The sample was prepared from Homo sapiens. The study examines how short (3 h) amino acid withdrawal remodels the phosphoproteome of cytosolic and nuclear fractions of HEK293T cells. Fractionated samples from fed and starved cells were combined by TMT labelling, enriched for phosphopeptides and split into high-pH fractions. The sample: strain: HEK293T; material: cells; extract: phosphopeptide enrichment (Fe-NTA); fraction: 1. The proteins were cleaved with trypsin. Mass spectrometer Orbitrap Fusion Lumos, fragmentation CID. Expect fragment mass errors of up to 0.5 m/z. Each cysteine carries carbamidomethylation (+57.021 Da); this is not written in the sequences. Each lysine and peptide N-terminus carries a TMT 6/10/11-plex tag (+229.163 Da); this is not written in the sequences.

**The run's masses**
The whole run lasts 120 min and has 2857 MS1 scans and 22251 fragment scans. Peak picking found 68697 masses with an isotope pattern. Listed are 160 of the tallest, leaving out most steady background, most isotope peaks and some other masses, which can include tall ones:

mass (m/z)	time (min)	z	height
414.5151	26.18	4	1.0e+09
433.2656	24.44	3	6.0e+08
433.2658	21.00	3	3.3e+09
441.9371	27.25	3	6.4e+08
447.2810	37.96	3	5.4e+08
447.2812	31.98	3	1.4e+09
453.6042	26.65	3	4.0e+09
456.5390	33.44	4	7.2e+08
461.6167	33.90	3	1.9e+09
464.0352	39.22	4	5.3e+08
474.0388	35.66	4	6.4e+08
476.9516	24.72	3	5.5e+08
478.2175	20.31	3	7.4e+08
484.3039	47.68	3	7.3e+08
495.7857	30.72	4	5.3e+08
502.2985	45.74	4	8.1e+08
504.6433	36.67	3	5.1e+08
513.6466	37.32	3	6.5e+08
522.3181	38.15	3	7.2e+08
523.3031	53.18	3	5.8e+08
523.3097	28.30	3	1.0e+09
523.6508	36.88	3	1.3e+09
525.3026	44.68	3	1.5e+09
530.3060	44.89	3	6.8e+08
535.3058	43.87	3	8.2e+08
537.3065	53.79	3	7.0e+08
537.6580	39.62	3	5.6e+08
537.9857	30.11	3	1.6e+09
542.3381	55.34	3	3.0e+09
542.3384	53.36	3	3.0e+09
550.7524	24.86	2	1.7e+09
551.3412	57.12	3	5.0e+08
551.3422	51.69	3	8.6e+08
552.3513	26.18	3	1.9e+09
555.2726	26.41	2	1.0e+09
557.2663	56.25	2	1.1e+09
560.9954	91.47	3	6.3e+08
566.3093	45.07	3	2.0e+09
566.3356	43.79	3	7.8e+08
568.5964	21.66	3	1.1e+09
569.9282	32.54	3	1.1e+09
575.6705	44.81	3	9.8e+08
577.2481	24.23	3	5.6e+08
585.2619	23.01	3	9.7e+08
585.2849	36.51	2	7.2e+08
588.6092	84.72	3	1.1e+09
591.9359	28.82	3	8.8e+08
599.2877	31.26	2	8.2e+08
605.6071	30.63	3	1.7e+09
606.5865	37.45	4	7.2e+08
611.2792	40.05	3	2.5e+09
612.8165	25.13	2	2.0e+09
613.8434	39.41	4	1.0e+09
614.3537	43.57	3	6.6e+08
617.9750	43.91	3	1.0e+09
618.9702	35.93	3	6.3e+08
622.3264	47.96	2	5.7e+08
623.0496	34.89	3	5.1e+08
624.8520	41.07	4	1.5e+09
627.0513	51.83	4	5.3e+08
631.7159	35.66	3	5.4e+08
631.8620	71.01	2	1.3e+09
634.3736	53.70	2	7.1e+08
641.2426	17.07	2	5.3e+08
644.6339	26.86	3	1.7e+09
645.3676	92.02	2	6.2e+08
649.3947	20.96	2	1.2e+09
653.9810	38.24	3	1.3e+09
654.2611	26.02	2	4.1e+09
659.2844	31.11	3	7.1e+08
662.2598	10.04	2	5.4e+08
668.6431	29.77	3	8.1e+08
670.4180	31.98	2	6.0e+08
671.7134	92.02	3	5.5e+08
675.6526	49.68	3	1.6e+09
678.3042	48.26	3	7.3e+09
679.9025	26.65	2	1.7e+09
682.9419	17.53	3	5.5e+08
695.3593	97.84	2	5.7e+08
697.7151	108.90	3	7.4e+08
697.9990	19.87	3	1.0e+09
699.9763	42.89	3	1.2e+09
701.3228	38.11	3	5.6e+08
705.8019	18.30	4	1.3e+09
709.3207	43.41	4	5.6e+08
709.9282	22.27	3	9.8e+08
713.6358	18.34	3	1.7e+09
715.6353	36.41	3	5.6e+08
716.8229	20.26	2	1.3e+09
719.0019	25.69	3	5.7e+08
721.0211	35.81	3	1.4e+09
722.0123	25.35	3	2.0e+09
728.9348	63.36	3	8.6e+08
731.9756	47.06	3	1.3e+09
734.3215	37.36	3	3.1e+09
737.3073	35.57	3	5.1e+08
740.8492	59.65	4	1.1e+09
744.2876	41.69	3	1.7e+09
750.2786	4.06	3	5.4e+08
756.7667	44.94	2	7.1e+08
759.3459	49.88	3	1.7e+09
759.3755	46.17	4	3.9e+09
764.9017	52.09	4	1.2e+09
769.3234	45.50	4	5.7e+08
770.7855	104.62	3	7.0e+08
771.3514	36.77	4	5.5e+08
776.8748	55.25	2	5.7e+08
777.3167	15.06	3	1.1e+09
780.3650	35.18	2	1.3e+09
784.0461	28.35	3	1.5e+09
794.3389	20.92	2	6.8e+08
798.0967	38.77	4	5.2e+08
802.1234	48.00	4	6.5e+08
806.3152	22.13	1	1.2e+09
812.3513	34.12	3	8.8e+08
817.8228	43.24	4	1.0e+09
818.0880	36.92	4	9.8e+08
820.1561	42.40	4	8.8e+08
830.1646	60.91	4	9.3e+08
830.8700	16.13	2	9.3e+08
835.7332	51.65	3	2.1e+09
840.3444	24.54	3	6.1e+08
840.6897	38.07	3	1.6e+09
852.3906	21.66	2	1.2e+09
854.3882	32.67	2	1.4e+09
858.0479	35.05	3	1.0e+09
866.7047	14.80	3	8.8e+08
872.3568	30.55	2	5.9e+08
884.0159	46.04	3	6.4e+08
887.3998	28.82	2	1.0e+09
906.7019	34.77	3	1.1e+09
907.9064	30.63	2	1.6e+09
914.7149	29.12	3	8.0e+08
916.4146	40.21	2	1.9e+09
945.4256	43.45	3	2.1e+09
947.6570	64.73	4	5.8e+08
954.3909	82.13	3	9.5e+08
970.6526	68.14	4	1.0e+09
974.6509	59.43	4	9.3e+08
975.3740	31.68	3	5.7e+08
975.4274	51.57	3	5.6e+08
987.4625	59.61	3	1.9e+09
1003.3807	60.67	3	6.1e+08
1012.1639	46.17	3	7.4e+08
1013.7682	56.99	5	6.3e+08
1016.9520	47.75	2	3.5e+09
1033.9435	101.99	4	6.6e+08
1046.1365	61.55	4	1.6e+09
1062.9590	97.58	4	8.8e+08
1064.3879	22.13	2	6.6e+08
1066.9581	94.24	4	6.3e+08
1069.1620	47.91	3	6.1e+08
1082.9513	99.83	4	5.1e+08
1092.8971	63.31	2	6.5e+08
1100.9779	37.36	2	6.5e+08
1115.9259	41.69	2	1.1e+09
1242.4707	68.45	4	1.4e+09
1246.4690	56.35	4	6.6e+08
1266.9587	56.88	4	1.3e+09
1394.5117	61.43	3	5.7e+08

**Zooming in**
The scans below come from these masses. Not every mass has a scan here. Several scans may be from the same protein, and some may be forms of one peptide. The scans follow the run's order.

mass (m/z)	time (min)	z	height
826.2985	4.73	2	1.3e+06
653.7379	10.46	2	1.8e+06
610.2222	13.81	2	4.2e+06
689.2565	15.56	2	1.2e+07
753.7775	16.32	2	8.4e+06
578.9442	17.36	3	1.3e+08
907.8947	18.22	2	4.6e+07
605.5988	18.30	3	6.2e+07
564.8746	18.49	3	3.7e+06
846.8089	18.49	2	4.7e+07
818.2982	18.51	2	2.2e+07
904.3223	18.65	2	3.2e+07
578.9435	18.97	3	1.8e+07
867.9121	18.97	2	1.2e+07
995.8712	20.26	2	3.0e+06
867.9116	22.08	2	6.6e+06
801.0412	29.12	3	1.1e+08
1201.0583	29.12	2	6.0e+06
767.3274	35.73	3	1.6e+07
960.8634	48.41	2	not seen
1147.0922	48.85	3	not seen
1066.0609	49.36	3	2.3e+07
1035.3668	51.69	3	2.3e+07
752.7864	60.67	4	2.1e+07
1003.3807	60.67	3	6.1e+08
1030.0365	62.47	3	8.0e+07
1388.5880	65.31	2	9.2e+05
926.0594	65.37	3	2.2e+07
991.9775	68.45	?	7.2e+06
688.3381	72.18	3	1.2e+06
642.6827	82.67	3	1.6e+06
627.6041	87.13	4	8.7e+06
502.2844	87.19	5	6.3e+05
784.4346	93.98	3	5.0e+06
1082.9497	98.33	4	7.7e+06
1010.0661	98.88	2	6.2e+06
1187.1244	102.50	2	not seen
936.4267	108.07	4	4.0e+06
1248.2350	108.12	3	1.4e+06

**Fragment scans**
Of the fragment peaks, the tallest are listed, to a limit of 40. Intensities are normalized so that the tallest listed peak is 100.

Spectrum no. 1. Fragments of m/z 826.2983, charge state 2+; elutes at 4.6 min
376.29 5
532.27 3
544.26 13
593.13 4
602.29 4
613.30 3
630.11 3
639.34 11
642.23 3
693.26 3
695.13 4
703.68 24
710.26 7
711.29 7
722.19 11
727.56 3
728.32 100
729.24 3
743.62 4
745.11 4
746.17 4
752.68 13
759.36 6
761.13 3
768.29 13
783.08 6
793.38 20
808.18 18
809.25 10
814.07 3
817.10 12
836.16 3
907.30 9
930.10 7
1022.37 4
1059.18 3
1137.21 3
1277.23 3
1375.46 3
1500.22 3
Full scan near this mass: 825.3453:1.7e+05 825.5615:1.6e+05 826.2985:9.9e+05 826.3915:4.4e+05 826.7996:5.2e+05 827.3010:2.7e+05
Proposed sequence: M[+15.9949]ESEGGADDS[+79.9663]AEE (0.99)
Source protein: Heterogeneous nuclear ribonucleoproteins C1/C2 (HNRNPC, P07910)
Fragment matches: 532.27 -> y5-H3PO4, 593.13 -> b3, 630.11 -> y5, 722.19 -> b4, 745.11 -> y6, 761.13 -> b5-H2O, 808.18 -> a6, 817.10 -> parent-H2O++, 836.16 -> b6, 907.30 -> b7, 930.10 -> y9, 1022.37 -> b8, 1059.18 -> y10, 1137.21 -> b9, 1375.46 -> b11

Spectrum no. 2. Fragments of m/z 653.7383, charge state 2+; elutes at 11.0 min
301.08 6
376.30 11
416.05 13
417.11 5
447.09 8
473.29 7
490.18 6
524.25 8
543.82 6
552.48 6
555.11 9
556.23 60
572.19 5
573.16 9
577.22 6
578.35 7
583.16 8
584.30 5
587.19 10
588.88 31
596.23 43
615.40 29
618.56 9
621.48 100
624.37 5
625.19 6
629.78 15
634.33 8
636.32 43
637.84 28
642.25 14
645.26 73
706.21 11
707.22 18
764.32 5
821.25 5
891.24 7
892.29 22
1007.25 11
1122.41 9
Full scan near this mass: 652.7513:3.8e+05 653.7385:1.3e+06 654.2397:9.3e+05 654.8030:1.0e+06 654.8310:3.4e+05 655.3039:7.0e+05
Proposed sequence: MESEGGADDS[+79.9663] (0.55) / MES[+79.9663]EGGADDS (0.10)
Source protein: Heterogeneous nuclear ribonucleoproteins C1/C2 (HNRNPC, P07910) (or a close relative), if the peptide is right
Fragment matches for the leading candidate: 301.08 -> y2, 416.05 -> y3, 417.11 -> y3 13C, 473.29 -> b2-NH3, 490.18 -> b2, 577.22 -> b3, 583.16 -> y6-H2O, 706.21 -> b4, 891.24 -> b7

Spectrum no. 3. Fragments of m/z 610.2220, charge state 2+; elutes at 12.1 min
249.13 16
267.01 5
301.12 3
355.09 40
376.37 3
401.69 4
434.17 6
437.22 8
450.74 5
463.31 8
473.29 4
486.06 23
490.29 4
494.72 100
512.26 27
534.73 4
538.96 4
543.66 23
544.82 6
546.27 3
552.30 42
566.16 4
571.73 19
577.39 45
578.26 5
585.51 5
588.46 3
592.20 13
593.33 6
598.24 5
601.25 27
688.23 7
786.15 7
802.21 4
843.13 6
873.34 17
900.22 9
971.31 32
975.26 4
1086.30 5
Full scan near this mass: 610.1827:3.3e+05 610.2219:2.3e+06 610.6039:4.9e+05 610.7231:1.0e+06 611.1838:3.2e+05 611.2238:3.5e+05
Proposed sequence: MES[+79.9663]EGGADD (0.99)
Source protein: Heterogeneous nuclear ribonucleoproteins C1/C2 (HNRNPC, P07910) (or a close relative)
Fragment matches: 249.13 -> y2, 434.17 -> y5, 490.29 -> b2, 601.25 -> parent-H2O++, 688.23 -> b4-H3PO4, 786.15 -> b4, 802.21 -> b6-H3PO4, 843.13 -> b5, 873.34 -> b7-H3PO4, 900.22 -> b6, 971.31 -> b7, 1086.30 -> b8

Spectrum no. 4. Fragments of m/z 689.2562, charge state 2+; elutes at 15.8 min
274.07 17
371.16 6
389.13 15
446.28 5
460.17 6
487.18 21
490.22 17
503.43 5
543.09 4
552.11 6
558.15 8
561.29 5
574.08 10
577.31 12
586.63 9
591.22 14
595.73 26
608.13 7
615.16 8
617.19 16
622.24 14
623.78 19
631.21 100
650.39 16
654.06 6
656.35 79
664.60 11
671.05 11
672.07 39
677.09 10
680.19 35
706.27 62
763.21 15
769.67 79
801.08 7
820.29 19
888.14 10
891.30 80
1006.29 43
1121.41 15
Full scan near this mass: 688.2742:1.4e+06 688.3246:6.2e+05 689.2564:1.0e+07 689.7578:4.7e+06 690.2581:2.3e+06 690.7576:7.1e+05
Proposed sequence: MESEGGADDS[+79.9663]A (0.99)
Source protein: Heterogeneous nuclear ribonucleoproteins C1/C2 (HNRNPC, P07910)
Fragment matches: 274.07 -> y3-H3PO4, 389.13 -> y4-H3PO4, 460.17 -> y5-H3PO4, 487.18 -> y4, 490.22 -> b2, 558.15 -> y5, 574.08 -> y7-H3PO4, 577.31 -> b3, 615.16 -> y6, 654.06 -> y7-H2O, 672.07 -> y7, 680.19 -> parent-H2O++, 706.27 -> b4, 763.21 -> b5, 801.08 -> y8, 820.29 -> b6, 888.14 -> y9, 891.30 -> b7, 1006.29 -> b8, 1121.41 -> b9

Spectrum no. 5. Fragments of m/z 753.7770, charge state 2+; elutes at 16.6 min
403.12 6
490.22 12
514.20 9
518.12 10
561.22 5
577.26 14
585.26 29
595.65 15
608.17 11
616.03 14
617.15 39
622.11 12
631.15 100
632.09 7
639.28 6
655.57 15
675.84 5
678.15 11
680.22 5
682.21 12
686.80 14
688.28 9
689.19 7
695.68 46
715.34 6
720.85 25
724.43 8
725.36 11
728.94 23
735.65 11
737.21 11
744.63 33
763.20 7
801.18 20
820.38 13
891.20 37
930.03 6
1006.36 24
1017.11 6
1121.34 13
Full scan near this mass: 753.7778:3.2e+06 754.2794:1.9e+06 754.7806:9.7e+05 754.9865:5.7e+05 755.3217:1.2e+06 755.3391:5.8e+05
Compared with scan 4, the neutral mass is about 129.04 Da heavier. The peaks in common include scan 4's b2, b3, b5, b6, b7, b8 and b9. Shifted by that mass: scan 4's y4 to 616.03 (y5 here), y7 to 801.18 (y8 here), y8 to 930.03 (y9 here), y9 to 1017.11 (y10 here).
Proposed sequence: MESEGGADDS[+79.9663]AE (0.99)
Source protein: Heterogeneous nuclear ribonucleoproteins C1/C2 (HNRNPC, P07910)
Fragment matches: 403.12 -> y4-H3PO4, 490.22 -> b2, 518.12 -> y5-H3PO4, 577.26 -> b3, 616.03 -> y5, 678.15 -> a4, 688.28 -> b4-H2O, 744.63 -> parent-H2O++, 763.20 -> b5, 801.18 -> y8, 820.38 -> b6, 891.20 -> b7, 930.03 -> y9, 1006.36 -> b8, 1017.11 -> y10, 1121.34 -> b9

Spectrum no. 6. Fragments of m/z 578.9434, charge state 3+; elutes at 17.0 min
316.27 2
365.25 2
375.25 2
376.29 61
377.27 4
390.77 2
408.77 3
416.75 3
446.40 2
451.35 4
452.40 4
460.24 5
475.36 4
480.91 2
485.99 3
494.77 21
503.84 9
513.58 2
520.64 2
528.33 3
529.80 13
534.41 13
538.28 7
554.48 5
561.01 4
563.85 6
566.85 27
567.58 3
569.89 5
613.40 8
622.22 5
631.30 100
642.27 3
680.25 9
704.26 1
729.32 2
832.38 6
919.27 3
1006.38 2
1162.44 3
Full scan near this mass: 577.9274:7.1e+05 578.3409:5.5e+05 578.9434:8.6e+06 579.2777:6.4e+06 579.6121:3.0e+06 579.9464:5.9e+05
Proposed sequence: SEEEQSSSS[+79.9663]VK (0.55) / SEEEQSSS[+79.9663]SVK (0.45)
Source protein: Heterogeneous nuclear ribonucleoproteins C1/C2 (HNRNPC, P07910)
Fragment matches for the leading candidate: 365.25 -> y4++, 376.29 -> y1, 377.27 -> y1 13C, 408.77 -> y5++, 416.75 -> b5++, 451.35 -> b6-H2O++, 460.24 -> b6++, 475.36 -> y2, 494.77 -> b7-H2O++, 503.84 -> b7++, 538.28 -> b8-H2O++, 642.27 -> y3, 680.25 -> b10++, 832.38 -> b5, 919.27 -> b6, 1006.38 -> b7, 1162.44 -> b9-H3PO4

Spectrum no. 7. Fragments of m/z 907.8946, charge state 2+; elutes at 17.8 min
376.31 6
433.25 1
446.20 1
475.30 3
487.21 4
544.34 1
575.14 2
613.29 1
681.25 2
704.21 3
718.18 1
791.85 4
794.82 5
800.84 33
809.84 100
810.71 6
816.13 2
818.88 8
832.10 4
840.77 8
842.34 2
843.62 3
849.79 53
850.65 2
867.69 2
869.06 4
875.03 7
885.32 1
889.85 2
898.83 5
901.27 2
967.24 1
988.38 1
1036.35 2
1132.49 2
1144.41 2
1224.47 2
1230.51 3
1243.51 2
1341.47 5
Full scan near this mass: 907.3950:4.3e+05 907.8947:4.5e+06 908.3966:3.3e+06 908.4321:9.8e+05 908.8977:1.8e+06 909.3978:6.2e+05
Proposed sequence: SEEEQS[+79.9663]SSS[+79.9663]VK (0.55) / SEEEQS[+79.9663]SS[+79.9663]SVK (0.25)
Source protein: Heterogeneous nuclear ribonucleoproteins C1/C2 (HNRNPC, P07910), if the peptide is right
Fragment matches for the leading candidate: 376.31 -> y1, 475.30 -> y2, 544.34 -> y3-H3PO4, 704.21 -> b4, 885.32 -> y6-H3PO4, 898.83 -> parent-H2O++, 901.27 -> b6-H3PO4, 988.38 -> b7-H3PO4, 1341.47 -> b10-H3PO4

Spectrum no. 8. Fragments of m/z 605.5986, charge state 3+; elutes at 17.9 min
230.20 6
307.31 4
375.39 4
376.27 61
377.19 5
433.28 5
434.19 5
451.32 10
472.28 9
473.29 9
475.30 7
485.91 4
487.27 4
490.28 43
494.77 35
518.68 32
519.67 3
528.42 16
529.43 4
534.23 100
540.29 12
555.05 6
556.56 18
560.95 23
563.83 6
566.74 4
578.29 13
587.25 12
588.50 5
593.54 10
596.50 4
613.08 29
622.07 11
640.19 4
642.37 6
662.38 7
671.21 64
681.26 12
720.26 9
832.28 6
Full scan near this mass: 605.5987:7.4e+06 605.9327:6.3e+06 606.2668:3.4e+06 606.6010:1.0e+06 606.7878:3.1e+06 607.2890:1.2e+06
Proposed sequence: SEEEQS[+79.9663]SSS[+79.9663]VK (0.60) / SEEEQS[+79.9663]SS[+79.9663]SVK (0.10) / SEEEQSS[+79.9663]SS[+79.9663]VK (0.10)
Source protein: Heterogeneous nuclear ribonucleoproteins C1/C2 (HNRNPC, P07910), if the peptide is right
Fragment matches for the leading candidate: 376.27 -> y1, 377.19 -> y1 13C, 451.32 -> b6-H3PO4++, 475.30 -> y2, 494.77 -> b7-H3PO4++, 556.56 -> y7++, 578.29 -> b8-H2O++, 587.25 -> b8++, 622.07 -> b9-H3PO4++, 642.37 -> y3, 671.21 -> b9++ or b10-H3PO4++, 720.26 -> b10++, 832.28 -> b5

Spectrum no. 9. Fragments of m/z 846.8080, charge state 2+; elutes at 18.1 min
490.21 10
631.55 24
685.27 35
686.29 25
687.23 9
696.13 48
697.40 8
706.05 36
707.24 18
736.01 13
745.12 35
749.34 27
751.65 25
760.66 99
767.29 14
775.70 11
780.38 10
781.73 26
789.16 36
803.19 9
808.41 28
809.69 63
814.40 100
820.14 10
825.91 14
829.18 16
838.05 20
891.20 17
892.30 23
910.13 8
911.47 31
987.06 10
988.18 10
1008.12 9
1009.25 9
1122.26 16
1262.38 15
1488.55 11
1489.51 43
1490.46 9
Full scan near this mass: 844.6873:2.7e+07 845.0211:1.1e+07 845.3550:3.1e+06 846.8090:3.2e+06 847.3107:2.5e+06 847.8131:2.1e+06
Relative to scan 5, the neutral mass is about 186.06 Da heavier. Shared peaks include scan 5's b2, b6 and b7. Moved by the same mass: scan 5's y8 to 987.06 (y10 here).
Proposed sequence: MESEGGADDS[+79.9663]AEEG (0.85)
Source protein: Heterogeneous nuclear ribonucleoproteins C1/C2 (HNRNPC, P07910)
Fragment matches: 490.21 -> b2, 706.05 -> b4, 707.24 -> b4 13C, 820.14 -> b6, 838.05 -> parent-H2O++, 891.20 -> b7, 987.06 -> y10, 1488.55 -> b12

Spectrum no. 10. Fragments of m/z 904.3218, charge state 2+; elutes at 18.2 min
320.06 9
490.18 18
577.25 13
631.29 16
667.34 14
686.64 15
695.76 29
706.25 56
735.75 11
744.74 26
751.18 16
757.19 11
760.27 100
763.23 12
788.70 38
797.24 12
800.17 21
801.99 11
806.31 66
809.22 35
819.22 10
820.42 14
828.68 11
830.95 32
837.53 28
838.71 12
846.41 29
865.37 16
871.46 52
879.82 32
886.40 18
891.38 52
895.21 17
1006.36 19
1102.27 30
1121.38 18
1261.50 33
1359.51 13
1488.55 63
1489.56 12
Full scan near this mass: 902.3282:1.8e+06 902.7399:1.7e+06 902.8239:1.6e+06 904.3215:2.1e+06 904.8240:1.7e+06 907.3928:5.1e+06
Against scan 9, the neutral mass is about 115.03 Da heavier. Shared peaks include scan 9's b2, b4, b6, b7 and b12. Shifted by that mass: that scan's y10 to 1102.27 (y11 here).
Proposed sequence: MESEGGADDS[+79.9663]AEEGD (0.99)
Source protein: Heterogeneous nuclear ribonucleoproteins C1/C2 (HNRNPC, P07910)
Fragment matches: 320.06 -> y3, 490.18 -> b2, 577.25 -> b3, 706.25 -> b4, 763.23 -> b5, 819.22 -> y8-H3PO4, 820.42 -> b6, 891.38 -> b7, 895.21 -> parent-H2O++, 1006.36 -> b8, 1102.27 -> y11, 1121.38 -> b9, 1261.50 -> b11-H3PO4, 1359.51 -> b11, 1488.55 -> b12, 1489.56 -> b12 13C

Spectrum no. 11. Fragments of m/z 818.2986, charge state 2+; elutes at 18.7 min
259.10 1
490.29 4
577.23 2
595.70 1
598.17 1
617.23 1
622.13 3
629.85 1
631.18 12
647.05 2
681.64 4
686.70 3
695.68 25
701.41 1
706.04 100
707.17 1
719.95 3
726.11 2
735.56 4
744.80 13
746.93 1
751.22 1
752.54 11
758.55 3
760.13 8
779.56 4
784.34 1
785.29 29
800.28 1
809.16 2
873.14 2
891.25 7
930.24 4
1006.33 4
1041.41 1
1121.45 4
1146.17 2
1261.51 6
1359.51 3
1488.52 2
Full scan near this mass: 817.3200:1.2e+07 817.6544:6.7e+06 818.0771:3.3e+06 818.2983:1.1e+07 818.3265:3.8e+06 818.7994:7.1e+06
Relative to scan 1, the neutral mass is about 16.00 Da lighter. Shared peaks include that scan's y9. Moved by the same mass: that scan's b3 to 577.23, b4 to 706.04, b7 to 891.25, b8 to 1006.33, b9 to 1121.45.
Proposed sequence: MESEGGADDS[+79.9663]AEE (0.99)
Source protein: Heterogeneous nuclear ribonucleoproteins C1/C2 (HNRNPC, P07910)
Fragment matches: 490.29 -> b2, 577.23 -> b3, 647.05 -> y6-H3PO4, 706.04 -> b4, 707.17 -> b4 13C, 744.80 -> y6 or b12++, 809.16 -> parent-H2O++, 891.25 -> b7, 930.24 -> y9, 1006.33 -> b8, 1121.45 -> b9, 1261.51 -> b11-H3PO4, 1359.51 -> b11, 1488.52 -> b12

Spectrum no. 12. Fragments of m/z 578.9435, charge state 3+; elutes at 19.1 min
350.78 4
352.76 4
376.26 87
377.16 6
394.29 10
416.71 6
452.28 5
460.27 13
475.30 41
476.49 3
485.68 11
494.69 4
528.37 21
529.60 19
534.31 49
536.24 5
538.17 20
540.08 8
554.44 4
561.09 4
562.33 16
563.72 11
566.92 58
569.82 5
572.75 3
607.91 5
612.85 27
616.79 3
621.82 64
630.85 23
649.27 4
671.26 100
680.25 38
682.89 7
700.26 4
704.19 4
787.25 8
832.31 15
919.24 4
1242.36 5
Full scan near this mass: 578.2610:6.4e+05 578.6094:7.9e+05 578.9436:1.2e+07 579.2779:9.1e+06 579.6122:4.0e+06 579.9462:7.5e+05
Proposed sequence: SEEEQSS[+79.9663]SSVK (0.95)
Source protein: Heterogeneous nuclear ribonucleoproteins C1/C2 (HNRNPC, P07910)
Fragment matches: 376.26 -> y1, 377.16 -> y1 13C, 416.71 -> b5++, 452.28 -> y6++, 460.27 -> b6++, 475.30 -> y2, 476.49 -> y2 13C, 494.69 -> b7-H3PO4++, 538.17 -> b8-H3PO4++, 562.33 -> y3, 621.82 -> b9-H2O++, 630.85 -> b9++, 649.27 -> y4, 671.26 -> b10-H2O++, 680.25 -> b10++, 704.19 -> b4, 832.31 -> b5, 919.24 -> b6, 1242.36 -> b9-H2O

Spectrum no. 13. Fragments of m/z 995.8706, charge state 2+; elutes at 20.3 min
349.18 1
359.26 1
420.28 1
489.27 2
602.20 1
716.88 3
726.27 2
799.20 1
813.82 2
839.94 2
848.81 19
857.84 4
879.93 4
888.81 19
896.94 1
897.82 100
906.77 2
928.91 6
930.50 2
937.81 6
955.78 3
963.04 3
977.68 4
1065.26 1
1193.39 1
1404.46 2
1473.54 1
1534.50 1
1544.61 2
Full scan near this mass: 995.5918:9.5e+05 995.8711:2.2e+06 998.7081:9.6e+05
Proposed sequence: EGPS[+79.9663]GSGDS[+79.9663]QLS[+79.9663]ASSR (0.45) / EGPSGS[+79.9663]GDS[+79.9663]QLS[+79.9663]ASSR (0.40) / EGPS[+79.9663]GS[+79.9663]GDSQLS[+79.9663]ASSR (0.05)
Source protein: General transcription factor 3C polypeptide 1 (GTF3C1, Q12789)
Fragment matches for the leading candidate: 349.18 -> y3, 420.28 -> y4, 489.27 -> y5-H3PO4, 602.20 -> y6-H3PO4, 726.27 -> b6-H3PO4, 1065.26 -> b9-H3PO4, 1193.39 -> b10-H3PO4, 1404.46 -> b11, 1473.54 -> b12-H3PO4, 1534.50 -> y15-H3PO4, 1544.61 -> b13-H3PO4

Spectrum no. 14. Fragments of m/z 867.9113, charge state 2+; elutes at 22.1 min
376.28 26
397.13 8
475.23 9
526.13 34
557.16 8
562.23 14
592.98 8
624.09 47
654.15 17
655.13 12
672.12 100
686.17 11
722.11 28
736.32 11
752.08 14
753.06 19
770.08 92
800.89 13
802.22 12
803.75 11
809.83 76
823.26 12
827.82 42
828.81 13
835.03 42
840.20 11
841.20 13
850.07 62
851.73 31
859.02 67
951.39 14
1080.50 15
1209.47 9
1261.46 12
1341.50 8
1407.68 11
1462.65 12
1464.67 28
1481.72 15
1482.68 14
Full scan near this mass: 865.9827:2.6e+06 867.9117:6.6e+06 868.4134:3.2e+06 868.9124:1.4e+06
The same neutral mass as scan 12, in a different charge state, but 3 min later. A modification may sit on another residue here, which would move the fragments between the two sites. The peaks in common include scan 12's y1, y2 and y3.
Proposed sequence: S[+79.9663]EEEQSSSSVK (0.99)
Source protein: Heterogeneous nuclear ribonucleoproteins C1/C2 (HNRNPC, P07910)
Fragment matches: 376.28 -> y1, 397.13 -> b1, 475.23 -> y2, 526.13 -> b2, 557.16 -> b3-H3PO4, 562.23 -> y3, 686.17 -> b4-H3PO4, 736.32 -> y5, 823.26 -> y6, 859.02 -> parent-H2O++, 951.39 -> y7, 1080.50 -> y8, 1209.47 -> y9, 1261.46 -> b10-H3PO4, 1341.50 -> b10-H2O

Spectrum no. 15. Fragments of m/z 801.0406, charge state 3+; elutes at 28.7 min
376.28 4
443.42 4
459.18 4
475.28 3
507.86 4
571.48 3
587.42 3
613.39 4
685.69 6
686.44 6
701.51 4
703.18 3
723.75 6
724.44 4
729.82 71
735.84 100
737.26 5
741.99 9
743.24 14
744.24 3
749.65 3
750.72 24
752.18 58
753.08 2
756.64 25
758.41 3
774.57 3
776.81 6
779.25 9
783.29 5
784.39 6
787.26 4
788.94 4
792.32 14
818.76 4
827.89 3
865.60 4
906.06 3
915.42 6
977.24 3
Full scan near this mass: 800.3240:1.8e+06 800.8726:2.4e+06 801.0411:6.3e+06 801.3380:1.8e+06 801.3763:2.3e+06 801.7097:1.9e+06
Proposed sequence: NDKS[+79.9663]EEEQS[+79.9663]SSSVK (0.45) / NDKS[+79.9663]EEEQSS[+79.9663]SSVK (0.20) / NDKS[+79.9663]EEEQSSS[+79.9663]SVK (0.05) / NDKS[+79.9663]EEEQSSSS[+79.9663]VK (0.05)
Source protein: Heterogeneous nuclear ribonucleoproteins C1/C2 (HNRNPC, P07910), if the peptide is right
Fragment matches for the leading candidate: 376.28 -> y1, 459.18 -> b2, 475.28 -> y2, 827.89 -> b10-H3PO4++

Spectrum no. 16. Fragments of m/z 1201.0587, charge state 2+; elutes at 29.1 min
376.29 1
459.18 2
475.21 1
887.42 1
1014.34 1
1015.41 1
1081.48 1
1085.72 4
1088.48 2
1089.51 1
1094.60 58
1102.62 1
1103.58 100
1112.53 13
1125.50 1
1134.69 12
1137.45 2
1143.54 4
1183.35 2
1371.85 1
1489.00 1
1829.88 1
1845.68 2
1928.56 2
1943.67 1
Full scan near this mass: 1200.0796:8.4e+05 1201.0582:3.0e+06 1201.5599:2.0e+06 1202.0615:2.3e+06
Proposed sequence: NDKS[+79.9663]EEEQSS[+79.9663]SSVK (0.20) / NDKS[+79.9663]EEEQSSS[+79.9663]SVK (0.15) / NDKS[+79.9663]EEEQSSSS[+79.9663]VK (0.15) / NDKS[+79.9663]EEEQS[+79.9663]SSSVK (0.15)
Source protein: Heterogeneous nuclear ribonucleoproteins C1/C2 (HNRNPC, P07910), if the peptide is right
Fragment matches for the leading candidate: 376.29 -> y1, 459.18 -> b2, 1094.60 -> b5-H2O, 1112.53 -> b5, 1143.54 -> b6-H3PO4

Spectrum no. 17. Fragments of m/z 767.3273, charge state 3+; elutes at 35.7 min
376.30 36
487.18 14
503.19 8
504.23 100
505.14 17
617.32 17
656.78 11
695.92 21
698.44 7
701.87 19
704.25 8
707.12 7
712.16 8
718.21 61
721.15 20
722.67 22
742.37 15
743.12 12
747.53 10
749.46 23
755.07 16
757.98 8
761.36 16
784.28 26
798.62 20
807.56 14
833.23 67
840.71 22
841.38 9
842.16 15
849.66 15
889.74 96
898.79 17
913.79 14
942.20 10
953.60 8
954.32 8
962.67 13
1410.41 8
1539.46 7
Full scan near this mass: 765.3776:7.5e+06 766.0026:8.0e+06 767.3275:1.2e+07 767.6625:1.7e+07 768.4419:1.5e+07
Proposed sequence: NS[+79.9663]STDQGS[+79.9663]DEEGSLQK (0.30) / NSS[+79.9663]TDQGS[+79.9663]DEEGSLQK (0.30) / NSST[+79.9663]DQGS[+79.9663]DEEGSLQK (0.15) / NS[+79.9663]S[+79.9663]TDQGSDEEGSLQK (0.05)
Source protein: General transcription factor 3C polypeptide 1 (GTF3C1, Q12789), if the peptide is right
Fragment matches for the leading candidate: 376.30 -> y1, 487.18 -> y2-NH3, 504.23 -> y2, 505.14 -> y2 13C, 617.32 -> y3, 656.78 -> b10-H3PO4++, 704.25 -> y4, 721.15 -> b11-H3PO4++, 798.62 -> b12++, 833.23 -> b13-H2O++, 842.16 -> b13++, 849.66 -> b14-H3PO4++, 889.74 -> b14-H2O++, 898.79 -> b14++, 913.79 -> b15-H3PO4++, 942.20 -> b6, 962.67 -> b15++, 1410.41 -> b10, 1539.46 -> b11

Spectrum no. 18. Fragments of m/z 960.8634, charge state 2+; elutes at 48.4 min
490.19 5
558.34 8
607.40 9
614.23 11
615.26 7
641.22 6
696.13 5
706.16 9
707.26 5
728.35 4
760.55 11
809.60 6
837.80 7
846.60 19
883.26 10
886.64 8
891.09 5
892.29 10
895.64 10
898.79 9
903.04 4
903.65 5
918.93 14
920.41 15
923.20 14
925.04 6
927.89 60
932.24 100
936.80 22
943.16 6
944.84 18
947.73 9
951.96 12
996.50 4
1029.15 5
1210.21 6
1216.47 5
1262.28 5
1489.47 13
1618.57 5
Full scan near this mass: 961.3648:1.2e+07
Proposed sequence: MESEGGADDS[+79.9663]AEEGDL (0.50) / MES[+79.9663]EGGADDSAEEGDL (0.05)
Source protein: Heterogeneous nuclear ribonucleoproteins C1/C2 (HNRNPC, P07910), if the peptide is right
Fragment matches for the leading candidate: 490.19 -> b2, 706.16 -> b4, 707.26 -> b4 13C, 932.24 -> y9-H3PO4, 951.96 -> parent-H2O++

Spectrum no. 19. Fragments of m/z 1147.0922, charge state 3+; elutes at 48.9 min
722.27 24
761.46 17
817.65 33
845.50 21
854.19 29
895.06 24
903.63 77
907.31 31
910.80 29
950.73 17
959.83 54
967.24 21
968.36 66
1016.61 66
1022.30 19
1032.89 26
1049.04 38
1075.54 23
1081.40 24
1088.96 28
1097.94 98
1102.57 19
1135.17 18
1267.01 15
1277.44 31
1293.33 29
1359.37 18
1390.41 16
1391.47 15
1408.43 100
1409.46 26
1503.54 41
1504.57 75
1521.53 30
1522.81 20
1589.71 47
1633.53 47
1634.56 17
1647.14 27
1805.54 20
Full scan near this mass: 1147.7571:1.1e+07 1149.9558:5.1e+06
Compared with scan 1, this peptide measures about 1787.67 Da heavier. Shared peaks include that scan's b4, b7 and b8.
Proposed sequence: M[+15.9949]ESEGGADDS[+79.9663]AEEGDLLDDDDNEDRGDDQ (0.95)
Source protein: Heterogeneous nuclear ribonucleoproteins C1/C2 (HNRNPC, P07910)
Fragment matches: 722.27 -> b4, 761.46 -> y13++, 817.65 -> y14++, 854.19 -> b15-H3PO4++, 903.63 -> b15++ or y16++, 907.31 -> b7, 910.80 -> b16-H3PO4++, 950.73 -> b16-H2O++, 959.83 -> b16++, 967.24 -> b17-H3PO4++, 968.36 -> y17++, 1016.61 -> b17++, 1022.30 -> b8, 1032.89 -> y18++, 1267.01 -> y22++, 1277.44 -> b11-H3PO4, 1293.33 -> y11, 1390.41 -> y12-H2O, 1391.47 -> y12-H2O 13C, 1408.43 -> y12, 1409.46 -> y12 13C, 1503.54 -> b25++, 1504.57 -> b12, 1521.53 -> y13, 1589.71 -> b27++, 1633.53 -> b13, 1647.14 -> b28++, 1805.54 -> b15

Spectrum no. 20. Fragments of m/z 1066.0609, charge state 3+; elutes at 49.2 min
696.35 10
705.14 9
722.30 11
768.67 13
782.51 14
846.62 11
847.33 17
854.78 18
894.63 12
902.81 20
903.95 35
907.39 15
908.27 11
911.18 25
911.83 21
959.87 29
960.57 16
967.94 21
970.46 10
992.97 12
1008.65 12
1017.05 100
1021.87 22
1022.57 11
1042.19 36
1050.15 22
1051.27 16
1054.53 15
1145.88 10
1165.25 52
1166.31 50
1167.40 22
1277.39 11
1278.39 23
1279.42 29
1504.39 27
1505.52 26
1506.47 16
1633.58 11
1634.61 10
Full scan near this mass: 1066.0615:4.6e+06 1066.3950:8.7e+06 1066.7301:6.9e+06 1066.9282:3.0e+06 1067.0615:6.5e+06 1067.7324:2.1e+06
Relative to scan 19, the neutral mass is about 243.09 Da lighter. The peaks in common include scan 19's b4, b7, b12, b13 and b16++. Shifted by that mass, divided by the ion's charge: scan 19's y11 to 1050.15 (y9 here), y12 to 1165.25 (y10 here), y13 to 1278.39 (y11 here), y14++ to 696.35 (y12++ here), y17++ to 846.62 (y15++ here).
Proposed sequence: M[+15.9949]ESEGGADDS[+79.9663]AEEGDLLDDDDNEDRGD (0.85)
Source protein: Heterogeneous nuclear ribonucleoproteins C1/C2 (HNRNPC, P07910)
Fragment matches: 696.35 -> y12++, 705.14 -> y6, 722.30 -> b4, 768.67 -> b13-H3PO4++, 782.51 -> y14++, 846.62 -> y15++, 907.39 -> b7, 908.27 -> b7 13C, 911.83 -> y16++, 959.87 -> b16++, 1050.15 -> y9, 1051.27 -> y9 13C, 1145.88 -> y20++, 1165.25 -> y10, 1277.39 -> b11-H3PO4, 1278.39 -> y11, 1504.39 -> b12, 1505.52 -> b12 13C, 1633.58 -> b13, 1634.61 -> b13 13C

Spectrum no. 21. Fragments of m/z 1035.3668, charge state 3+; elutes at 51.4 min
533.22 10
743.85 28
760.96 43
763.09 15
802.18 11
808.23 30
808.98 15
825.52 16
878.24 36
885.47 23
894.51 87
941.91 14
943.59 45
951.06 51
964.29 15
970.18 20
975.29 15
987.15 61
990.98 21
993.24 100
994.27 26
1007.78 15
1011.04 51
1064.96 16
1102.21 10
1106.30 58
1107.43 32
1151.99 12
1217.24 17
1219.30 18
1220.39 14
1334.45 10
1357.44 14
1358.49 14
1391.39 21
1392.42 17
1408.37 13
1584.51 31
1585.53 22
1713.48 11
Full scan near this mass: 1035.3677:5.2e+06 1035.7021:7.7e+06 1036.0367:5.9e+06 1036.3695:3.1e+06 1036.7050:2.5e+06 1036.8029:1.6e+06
Proposed sequence: M[+15.9949]ES[+79.9663]EGGADDS[+79.9663]AEEGDLLDDDDNEDR (0.99)
Source protein: Heterogeneous nuclear ribonucleoproteins C1/C2 (HNRNPC, P07910)
Fragment matches: 533.22 -> y4, 743.85 -> b12-H3PO4++, 760.96 -> y13++, 763.09 -> y6, 802.18 -> b4, 808.23 -> b13-H3PO4++, 825.52 -> y14++, 878.24 -> y7, 885.47 -> b14++, 894.51 -> b15-H3PO4++, 943.59 -> b15++, 951.06 -> b16-H3PO4++, 975.29 -> y8-H2O, 987.15 -> b7, 990.98 -> b16-H2O++, 993.24 -> y8, 994.27 -> y8 13C, 1007.78 -> b17-H3PO4++, 1064.96 -> b18-H3PO4++, 1102.21 -> b8, 1106.30 -> y9, 1107.43 -> y9 13C, 1151.99 -> y21++, 1217.24 -> b9, 1219.30 -> y10, 1220.39 -> y10 13C, 1334.45 -> y11, 1357.44 -> b11-H3PO4, 1391.39 -> y12, 1392.42 -> y12 13C, 1408.37 -> b23++, 1584.51 -> b12, 1585.53 -> b12 13C, 1713.48 -> b13

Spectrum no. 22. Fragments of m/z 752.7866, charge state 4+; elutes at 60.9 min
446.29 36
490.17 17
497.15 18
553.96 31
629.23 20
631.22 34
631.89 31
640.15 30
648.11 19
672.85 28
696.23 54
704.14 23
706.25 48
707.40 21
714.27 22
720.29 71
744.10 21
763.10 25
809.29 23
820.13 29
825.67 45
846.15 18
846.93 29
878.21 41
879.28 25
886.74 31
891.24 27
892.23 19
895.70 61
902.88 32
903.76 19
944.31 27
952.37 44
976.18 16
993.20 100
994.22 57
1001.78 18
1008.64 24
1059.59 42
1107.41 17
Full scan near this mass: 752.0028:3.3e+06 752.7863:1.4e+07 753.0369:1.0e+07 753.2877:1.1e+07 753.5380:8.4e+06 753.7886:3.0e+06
Against scan 21, this peptide measures about 95.96 Da lighter. The peaks in common include that scan's y6, y7, y8 and y14++. Moved by the same mass, divided by the ion's charge: that scan's b4 to 706.25, b7 to 891.24, b15++ to 895.70.
Proposed sequence: MESEGGADDS[+79.9663]AEEGDLLDDDDNEDR (0.95)
Source protein: Heterogeneous nuclear ribonucleoproteins C1/C2 (HNRNPC, P07910)
Fragment matches: 490.17 -> b2, 497.15 -> y8++, 648.11 -> y5, 696.23 -> y12++, 706.25 -> b4, 707.40 -> b4 13C, 763.10 -> y6, 809.29 -> b13++, 820.13 -> b6, 825.67 -> y14++, 846.15 -> b15-H3PO4++, 878.21 -> y7, 879.28 -> y7 13C, 891.24 -> b7, 892.23 -> b7 13C, 895.70 -> b15++, 902.88 -> b16-H3PO4++, 944.31 -> y16++, 976.18 -> y8-NH3, 993.20 -> y8, 994.22 -> y8 13C, 1001.78 -> y17++, 1008.64 -> b17++, 1059.59 -> y18++

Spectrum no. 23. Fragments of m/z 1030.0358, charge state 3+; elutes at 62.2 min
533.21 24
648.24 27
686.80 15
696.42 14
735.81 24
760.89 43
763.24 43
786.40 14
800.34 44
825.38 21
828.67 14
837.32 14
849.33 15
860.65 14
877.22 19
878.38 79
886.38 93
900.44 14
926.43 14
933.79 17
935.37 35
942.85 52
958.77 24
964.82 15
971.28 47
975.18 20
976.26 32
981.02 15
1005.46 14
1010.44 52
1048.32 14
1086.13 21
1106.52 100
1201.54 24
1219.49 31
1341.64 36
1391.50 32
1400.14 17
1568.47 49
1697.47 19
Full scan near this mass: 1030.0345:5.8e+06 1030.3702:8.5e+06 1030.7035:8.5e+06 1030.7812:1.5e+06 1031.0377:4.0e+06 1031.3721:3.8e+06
Against scan 22, this peptide measures about 79.97 Da heavier. The peaks in common include scan 22's y5, y6, y7, y12++ and y14++. Shifted by that mass, divided by the ion's charge: that scan's b4 to 786.40, b6 to 900.44, b7 to 971.28, b13++ to 849.33, b15++ to 935.37.
Proposed sequence: MES[+79.9663]EGGADDS[+79.9663]AEEGDLLDDDDNEDR (0.99)
Source protein: Heterogeneous nuclear ribonucleoproteins C1/C2 (HNRNPC, P07910)
Fragment matches: 533.21 -> y4, 648.24 -> y5, 696.42 -> y12++, 735.81 -> b12-H3PO4++, 760.89 -> y13++, 763.24 -> y6, 786.40 -> b4, 800.34 -> b13-H3PO4++, 825.38 -> y14++, 828.67 -> b14-H3PO4++, 849.33 -> b13++, 860.65 -> y15++, 878.38 -> y7, 886.38 -> b15-H3PO4++, 900.44 -> b6, 926.43 -> b15-H2O++, 935.37 -> b15++, 942.85 -> b16-H3PO4++, 971.28 -> b7, 976.26 -> y8-NH3, 1010.44 -> y18-H3PO4++, 1048.32 -> b17++, 1201.54 -> b9 or y10-H2O, 1219.49 -> y10, 1391.50 -> y12, 1400.14 -> b23++, 1568.47 -> b12, 1697.47 -> b13

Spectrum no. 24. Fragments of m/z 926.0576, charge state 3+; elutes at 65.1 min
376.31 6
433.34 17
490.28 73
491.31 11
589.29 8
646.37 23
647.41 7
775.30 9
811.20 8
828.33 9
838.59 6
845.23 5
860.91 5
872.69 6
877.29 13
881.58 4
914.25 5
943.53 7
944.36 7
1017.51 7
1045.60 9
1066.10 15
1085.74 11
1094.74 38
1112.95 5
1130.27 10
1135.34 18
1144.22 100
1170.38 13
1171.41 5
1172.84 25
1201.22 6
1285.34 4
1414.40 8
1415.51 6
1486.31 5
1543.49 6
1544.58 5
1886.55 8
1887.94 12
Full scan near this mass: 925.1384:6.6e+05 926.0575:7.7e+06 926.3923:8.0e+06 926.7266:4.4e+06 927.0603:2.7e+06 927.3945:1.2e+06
Proposed sequence: DGS[+79.9663]LEDDEDEEDDLDEGVGGK (0.99)
Source protein: General transcription factor 3C polypeptide 1 (GTF3C1, Q12789)
Fragment matches: 376.31 -> y1, 433.34 -> y2, 490.28 -> y3, 491.31 -> y3 13C, 589.29 -> y4, 646.37 -> y5, 647.41 -> y5 13C, 775.30 -> y6, 811.20 -> b5, 828.33 -> b6-H3PO4, 838.59 -> b13-H3PO4++, 1045.60 -> b17-H3PO4++, 1066.10 -> b16++, 1085.74 -> b17-H2O++ or b17-NH3++, 1094.74 -> b17++ or b18-H3PO4++, 1135.34 -> b18-H2O++ or b18-NH3++, 1144.22 -> b18++, 1170.38 -> b8, 1171.41 -> b8 13C, 1172.84 -> b19++, 1201.22 -> b20++, 1285.34 -> b9, 1414.40 -> b10, 1415.51 -> b10 13C, 1543.49 -> b11, 1544.58 -> b11 13C, 1886.55 -> b14

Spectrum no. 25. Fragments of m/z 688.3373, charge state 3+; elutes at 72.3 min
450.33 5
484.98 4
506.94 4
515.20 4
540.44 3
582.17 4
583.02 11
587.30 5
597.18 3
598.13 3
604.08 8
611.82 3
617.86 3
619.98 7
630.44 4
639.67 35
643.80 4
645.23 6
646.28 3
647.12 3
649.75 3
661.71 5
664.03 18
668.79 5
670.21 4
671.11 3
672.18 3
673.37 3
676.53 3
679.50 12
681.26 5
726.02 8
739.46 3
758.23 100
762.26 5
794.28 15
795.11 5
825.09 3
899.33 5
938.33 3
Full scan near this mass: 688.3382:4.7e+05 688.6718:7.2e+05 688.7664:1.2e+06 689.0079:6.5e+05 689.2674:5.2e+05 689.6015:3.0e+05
Proposed sequence: SES[+79.9663]PDLILHDSGVSAAR (0.80) / S[+79.9663]ESPDLILHDSGVSAAR (0.10)
Source protein: Transcription factor Sp9 (SP9, P0CG40)
Fragment matches for the leading candidate: 450.33 -> y9++, 506.94 -> y10++, 515.20 -> b3-H3PO4, 583.02 -> b8++ or y16+++, 619.98 -> y12++, 726.02 -> y14++, 762.26 -> y8, 899.33 -> y9, 938.33 -> b6

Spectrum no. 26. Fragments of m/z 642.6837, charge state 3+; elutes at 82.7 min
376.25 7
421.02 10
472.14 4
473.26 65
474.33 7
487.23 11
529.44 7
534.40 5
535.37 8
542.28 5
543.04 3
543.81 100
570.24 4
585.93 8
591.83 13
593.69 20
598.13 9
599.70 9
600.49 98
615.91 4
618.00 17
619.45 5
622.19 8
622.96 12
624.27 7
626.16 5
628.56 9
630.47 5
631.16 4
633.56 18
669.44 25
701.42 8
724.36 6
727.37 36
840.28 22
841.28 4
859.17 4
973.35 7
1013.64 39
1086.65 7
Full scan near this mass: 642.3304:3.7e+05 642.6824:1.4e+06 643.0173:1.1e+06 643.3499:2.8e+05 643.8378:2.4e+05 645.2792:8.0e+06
Proposed sequence: SPSSLSANIISS[+79.9663]PK (0.95)
Source protein: Ubiquitin carboxyl-terminal hydrolase 32 (USP32, Q8NFA0)
Fragment matches: 376.25 -> y1, 421.02 -> y5++ or b7-H2O++, 473.26 -> y2 or a3, 487.23 -> b8++, 534.40 -> y7++, 542.28 -> y3-H3PO4, 543.81 -> b9++, 591.83 -> b10-H2O++ or b10-NH3++, 600.49 -> b10++, 701.42 -> b5, 727.37 -> y4, 840.28 -> y5, 841.28 -> y5 13C, 1086.65 -> b9

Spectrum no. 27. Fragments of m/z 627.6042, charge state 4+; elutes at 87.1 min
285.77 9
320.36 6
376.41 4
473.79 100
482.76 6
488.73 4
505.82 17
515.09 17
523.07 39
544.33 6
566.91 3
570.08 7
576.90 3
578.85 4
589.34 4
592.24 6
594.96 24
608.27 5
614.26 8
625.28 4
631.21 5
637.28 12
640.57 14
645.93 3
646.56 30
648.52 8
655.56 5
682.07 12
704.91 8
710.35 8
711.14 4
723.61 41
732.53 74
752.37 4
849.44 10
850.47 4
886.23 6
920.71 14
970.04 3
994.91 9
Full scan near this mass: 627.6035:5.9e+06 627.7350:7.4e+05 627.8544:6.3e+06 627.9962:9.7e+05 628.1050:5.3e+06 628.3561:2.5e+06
Proposed sequence: RHPPLYQAGLTPPLS[+79.9663]PPK (0.98)
Source protein: Proline-rich protein 12 (PRR12, Q9ULL5)
Fragment matches: 285.77 -> y3++, 473.79 -> y7-H3PO4++, 523.07 -> b2, 570.08 -> y3, 592.24 -> a3, 625.28 -> b9++, 646.56 -> b15+++ or b16-H3PO4+++, 682.07 -> b10++, 723.61 -> b11-H2O++ or b11-NH3++, 732.53 -> b11++, 752.37 -> y5-H3PO4, 849.44 -> y6-H3PO4, 850.47 -> y6-H3PO4 13C, 920.71 -> b15-H3PO4++

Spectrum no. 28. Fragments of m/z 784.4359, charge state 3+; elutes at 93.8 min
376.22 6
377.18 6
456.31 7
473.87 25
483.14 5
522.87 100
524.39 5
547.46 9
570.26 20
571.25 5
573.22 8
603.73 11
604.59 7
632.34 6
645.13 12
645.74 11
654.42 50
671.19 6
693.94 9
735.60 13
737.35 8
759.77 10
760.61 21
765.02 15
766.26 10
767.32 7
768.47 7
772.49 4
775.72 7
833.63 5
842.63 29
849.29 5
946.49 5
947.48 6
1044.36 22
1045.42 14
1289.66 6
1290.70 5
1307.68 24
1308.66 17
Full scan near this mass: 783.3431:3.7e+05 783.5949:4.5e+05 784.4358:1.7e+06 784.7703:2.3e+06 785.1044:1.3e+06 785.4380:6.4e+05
Compared with scan 27, the neutral mass is about 156.10 Da lighter. Shared peaks include scan 27's y3. Moved by the same mass, divided by the ion's charge: scan 27's b9++ to 547.46 (b8++ here), b10++ to 603.73 (b9++ here), b11++ to 654.42 (b10++ here).
Proposed sequence: HPPLYQAGLTPPLS[+79.9663]PPK (0.99)
Source protein: Proline-rich protein 12 (PRR12, Q9ULL5)
Fragment matches: 376.22 -> y1, 456.31 -> y2-NH3, 473.87 -> y7-H3PO4++, 483.14 -> b6++, 522.87 -> y7++, 524.39 -> y8-H3PO4++, 547.46 -> b8++, 570.26 -> y3, 571.25 -> y3 13C, 573.22 -> y8++, 603.73 -> b9++, 645.13 -> y11-H3PO4++ or b10-H2O++, 654.42 -> b10++, 693.94 -> y11++ or b11-H2O++, 737.35 -> y4, 842.63 -> b14-H3PO4++, 849.29 -> y6-H3PO4, 946.49 -> y7-H3PO4, 1044.36 -> y7, 1045.42 -> y7 13C, 1289.66 -> b10-H2O, 1290.70 -> b10-H2O 13C, 1307.68 -> b10, 1308.66 -> b10 13C

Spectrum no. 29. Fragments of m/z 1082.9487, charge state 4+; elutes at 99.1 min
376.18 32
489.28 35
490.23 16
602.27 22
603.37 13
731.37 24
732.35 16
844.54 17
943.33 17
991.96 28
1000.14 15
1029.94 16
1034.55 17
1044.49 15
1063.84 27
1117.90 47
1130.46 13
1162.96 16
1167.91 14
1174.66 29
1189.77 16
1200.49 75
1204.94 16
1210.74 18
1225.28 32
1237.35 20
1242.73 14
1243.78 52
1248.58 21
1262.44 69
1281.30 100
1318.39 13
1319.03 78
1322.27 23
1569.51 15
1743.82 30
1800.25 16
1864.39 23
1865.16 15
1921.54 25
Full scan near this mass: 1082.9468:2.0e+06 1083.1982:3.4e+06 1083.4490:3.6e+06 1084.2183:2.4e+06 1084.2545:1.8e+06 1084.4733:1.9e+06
Proposed sequence: MES[+79.9663]EGGADDS[+79.9663]AEEGDLLDDDDNEDRGDDQLELIK (0.90)
Source protein: Heterogeneous nuclear ribonucleoproteins C1/C2 (HNRNPC, P07910)
Fragment matches: 376.18 -> y1, 489.28 -> y2, 602.27 -> y3 or y8++, 731.37 -> y4, 844.54 -> y5, 943.33 -> a7, 991.96 -> b16++, 1117.90 -> y17++, 1162.96 -> y29+++, 1225.28 -> y31+++, 1743.82 -> y29++, 1864.39 -> b31++

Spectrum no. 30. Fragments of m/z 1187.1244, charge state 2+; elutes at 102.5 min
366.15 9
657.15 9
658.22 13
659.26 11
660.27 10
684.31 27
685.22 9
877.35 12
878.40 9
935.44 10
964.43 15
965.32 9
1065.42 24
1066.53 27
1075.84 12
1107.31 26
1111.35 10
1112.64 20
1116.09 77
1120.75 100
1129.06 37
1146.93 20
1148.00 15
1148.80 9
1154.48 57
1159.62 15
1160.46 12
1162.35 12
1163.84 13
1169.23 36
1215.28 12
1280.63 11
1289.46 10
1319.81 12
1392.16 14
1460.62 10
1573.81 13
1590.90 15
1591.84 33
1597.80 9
Proposed sequence: IGNTS[+79.9663]PLTTLPESSAFAK with an M+1 precursor (0.40) / TVRAELS[+79.9663]FSVSQVERSLR (0.10) / IGNTSPLT[+79.9663]TLPESSAFAK with an M+1 precursor (0.10)
Source protein: Transcription factor Sp9 (SP9, P0CG40), if the peptide is right
Fragment matches for the leading candidate: 684.31 -> b5-H3PO4, 685.22 -> b5-H3PO4 13C, 964.43 -> a7, 1065.42 -> y8 or a8, 1573.81 -> y13-NH3, 1590.90 -> y13

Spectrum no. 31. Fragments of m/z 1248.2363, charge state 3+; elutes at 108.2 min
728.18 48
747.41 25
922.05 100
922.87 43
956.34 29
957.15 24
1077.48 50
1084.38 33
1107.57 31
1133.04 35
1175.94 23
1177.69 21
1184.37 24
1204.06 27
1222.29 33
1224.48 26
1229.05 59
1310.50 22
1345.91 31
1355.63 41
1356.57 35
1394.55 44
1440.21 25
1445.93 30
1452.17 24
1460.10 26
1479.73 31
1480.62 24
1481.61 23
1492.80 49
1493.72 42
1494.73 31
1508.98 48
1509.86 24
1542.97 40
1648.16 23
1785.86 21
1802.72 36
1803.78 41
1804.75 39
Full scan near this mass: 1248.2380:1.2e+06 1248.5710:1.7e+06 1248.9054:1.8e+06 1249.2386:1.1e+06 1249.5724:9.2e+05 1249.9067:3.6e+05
Proposed sequence: SAAEMYGSVTEHPSPS[+79.9663]PLLSSSFDLDYDFQR (0.60) / SAAEMYGSVTEHPS[+79.9663]PSPLLSSSFDLDYDFQR (0.30)
Source protein: Heterogeneous nuclear ribonucleoproteins C1/C2 (HNRNPC, P07910)
Fragment matches for the leading candidate: 728.18 -> y5, 922.05 -> b16-H3PO4++, 956.34 -> y7, 1077.48 -> y18++, 1107.57 -> b9-H2O, 1175.94 -> b20++, 1310.50 -> y23-H3PO4++, 1355.63 -> b11, 1356.57 -> b11 13C, 1394.55 -> b24++, 1479.73 -> y12, 1480.62 -> y12 13C, 1492.80 -> b12, 1493.72 -> b12 13C, 1785.86 -> y15-NH3, 1802.72 -> y15, 1803.78 -> y15 13C

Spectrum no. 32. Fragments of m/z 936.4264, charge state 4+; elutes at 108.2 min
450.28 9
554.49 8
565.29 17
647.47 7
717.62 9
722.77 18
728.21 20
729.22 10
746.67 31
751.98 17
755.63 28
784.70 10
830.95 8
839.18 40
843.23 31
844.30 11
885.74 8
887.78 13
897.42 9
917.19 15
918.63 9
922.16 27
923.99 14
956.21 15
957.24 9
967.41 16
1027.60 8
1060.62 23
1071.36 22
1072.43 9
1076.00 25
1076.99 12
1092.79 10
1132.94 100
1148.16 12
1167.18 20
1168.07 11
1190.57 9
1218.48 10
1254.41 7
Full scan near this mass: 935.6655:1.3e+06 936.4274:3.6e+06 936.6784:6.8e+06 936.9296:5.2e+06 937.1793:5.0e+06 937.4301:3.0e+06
Proposed sequence: SAAEMYGSVTEHPSPS[+79.9663]PLLSSSFDLDYDFQR (0.40) / SAAEMYGSVTEHPS[+79.9663]PSPLLSSSFDLDYDFQR (0.20) / SAAEMYGSVTEHPSPSPLLSSS[+79.9663]FDLDYDFQR (0.05) / SAAEMYGSVTEHPSPSPLLS[+79.9663]SSFDLDYDFQR (0.05)
Source protein: Heterogeneous nuclear ribonucleoproteins C1/C2 (HNRNPC, P07910), if the peptide is right
Fragment matches for the leading candidate: 450.28 -> y3, 565.29 -> y4, 728.21 -> y5, 729.22 -> y5 13C, 746.67 -> b12++, 839.18 -> b14++, 843.23 -> y6, 844.30 -> y6 13C, 887.78 -> b15++, 956.21 -> y7, 957.24 -> y7 13C, 1071.36 -> y8, 1072.43 -> y8 13C, 1076.00 -> b18++, 1132.94 -> b19++, 1167.18 -> b20-H2O++, 1218.48 -> y9

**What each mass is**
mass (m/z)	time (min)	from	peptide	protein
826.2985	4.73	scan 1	M[+15.9949]ESEGGADDS[+79.9663]AEE	HNRNPC
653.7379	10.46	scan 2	MESEGGADDS[+79.9663] (uncertain)	HNRNPC (or a close relative), if the peptide is right
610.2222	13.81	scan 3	MES[+79.9663]EGGADD	HNRNPC (or a close relative)
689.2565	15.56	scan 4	MESEGGADDS[+79.9663]A	HNRNPC
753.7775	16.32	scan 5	MESEGGADDS[+79.9663]AE	HNRNPC
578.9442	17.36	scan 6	SEEEQSSSS[+79.9663]VK (site uncertain)	HNRNPC
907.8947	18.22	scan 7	SEEEQS[+79.9663]SSS[+79.9663]VK (uncertain)	HNRNPC, if the peptide is right
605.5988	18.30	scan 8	SEEEQS[+79.9663]SSS[+79.9663]VK (uncertain)	HNRNPC, if the peptide is right
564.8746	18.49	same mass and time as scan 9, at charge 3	MESEGGADDS[+79.9663]AEEG	HNRNPC
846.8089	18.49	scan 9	MESEGGADDS[+79.9663]AEEG	HNRNPC
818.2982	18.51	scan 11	MESEGGADDS[+79.9663]AEE	HNRNPC
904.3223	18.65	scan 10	MESEGGADDS[+79.9663]AEEGD	HNRNPC
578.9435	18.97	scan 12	SEEEQSS[+79.9663]SSVK	HNRNPC
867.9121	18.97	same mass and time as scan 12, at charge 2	SEEEQSS[+79.9663]SSVK	HNRNPC
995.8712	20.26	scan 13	EGPS[+79.9663]GSGDS[+79.9663]QLS[+79.9663]ASSR (site uncertain)	GTF3C1
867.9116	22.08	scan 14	S[+79.9663]EEEQSSSSVK	HNRNPC
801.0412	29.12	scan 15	NDKS[+79.9663]EEEQS[+79.9663]SSSVK (only a guess)	HNRNPC, if the peptide is right
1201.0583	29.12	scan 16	NDKS[+79.9663]EEEQSS[+79.9663]SSVK (only a guess)	HNRNPC, if the peptide is right
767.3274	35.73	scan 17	NS[+79.9663]STDQGS[+79.9663]DEEGSLQK (only a guess)	GTF3C1, if the peptide is right
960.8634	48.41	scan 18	MESEGGADDS[+79.9663]AEEGDL (uncertain)	HNRNPC, if the peptide is right
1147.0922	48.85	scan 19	M[+15.9949]ESEGGADDS[+79.9663]AEEGDLLDDDDNEDRGDDQ	HNRNPC
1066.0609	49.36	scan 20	M[+15.9949]ESEGGADDS[+79.9663]AEEGDLLDDDDNEDRGD	HNRNPC
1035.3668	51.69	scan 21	M[+15.9949]ES[+79.9663]EGGADDS[+79.9663]AEEGDLLDDDDNEDR	HNRNPC
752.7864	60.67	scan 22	MESEGGADDS[+79.9663]AEEGDLLDDDDNEDR	HNRNPC
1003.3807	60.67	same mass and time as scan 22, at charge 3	MESEGGADDS[+79.9663]AEEGDLLDDDDNEDR	HNRNPC
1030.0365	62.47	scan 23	MES[+79.9663]EGGADDS[+79.9663]AEEGDLLDDDDNEDR	HNRNPC
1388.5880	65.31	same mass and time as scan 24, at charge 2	DGS[+79.9663]LEDDEDEEDDLDEGVGGK	GTF3C1
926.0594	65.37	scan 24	DGS[+79.9663]LEDDEDEEDDLDEGVGGK	GTF3C1
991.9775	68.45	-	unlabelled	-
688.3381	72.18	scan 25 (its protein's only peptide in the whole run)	SES[+79.9663]PDLILHDSGVSAAR (site uncertain)	SP9 (rests on one peptide)
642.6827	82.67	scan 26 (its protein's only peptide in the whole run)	SPSSLSANIISS[+79.9663]PK	USP32 (rests on one peptide)
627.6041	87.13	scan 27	RHPPLYQAGLTPPLS[+79.9663]PPK	PRR12
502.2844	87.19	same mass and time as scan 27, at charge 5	RHPPLYQAGLTPPLS[+79.9663]PPK	PRR12
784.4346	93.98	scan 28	HPPLYQAGLTPPLS[+79.9663]PPK	PRR12
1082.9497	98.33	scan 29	MES[+79.9663]EGGADDS[+79.9663]AEEGDLLDDDDNEDRGDDQLELIK	HNRNPC
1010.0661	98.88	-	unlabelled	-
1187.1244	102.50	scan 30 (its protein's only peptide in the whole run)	IGNTS[+79.9663]PLTTLPESSAFAK with an M+1 precursor (only a guess)	SP9, if the peptide is right (rests on one peptide)
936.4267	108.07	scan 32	SAAEMYGSVTEHPSPS[+79.9663]PLLSSSFDLDYDFQR (only a guess)	HNRNPC, if the peptide is right
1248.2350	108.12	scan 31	SAAEMYGSVTEHPSPS[+79.9663]PLLSSSFDLDYDFQR (site uncertain)	HNRNPC

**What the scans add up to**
- Scans 1, 3, 4, 5, 6, 9, 10, 11, 12, 14, 19, 20, 21, 22, 23, 29 and 31: 12 peptides of Heterogeneous nuclear ribonucleoproteins C1/C2 (HNRNPC, P07910). These scans cover residues 100-130, 233-243 and 251-284 of its 306 residues. 1 of the peptides could also come from a close relative. Scans 2, 7, 8, 15, 16, 18 and 32 may belong here too.
- Scans 13 and 24: 2 peptides of General transcription factor 3C polypeptide 1 (GTF3C1, Q12789). These scans cover residues 743-758 and 1609-1629 of its 2109 residues. Scan 17 may belong here too.
- Scans 27 and 28: 2 peptides of Proline-rich protein 12 (PRR12, Q9ULL5). These scans cover residues 1294-1311 of its 2036 residues.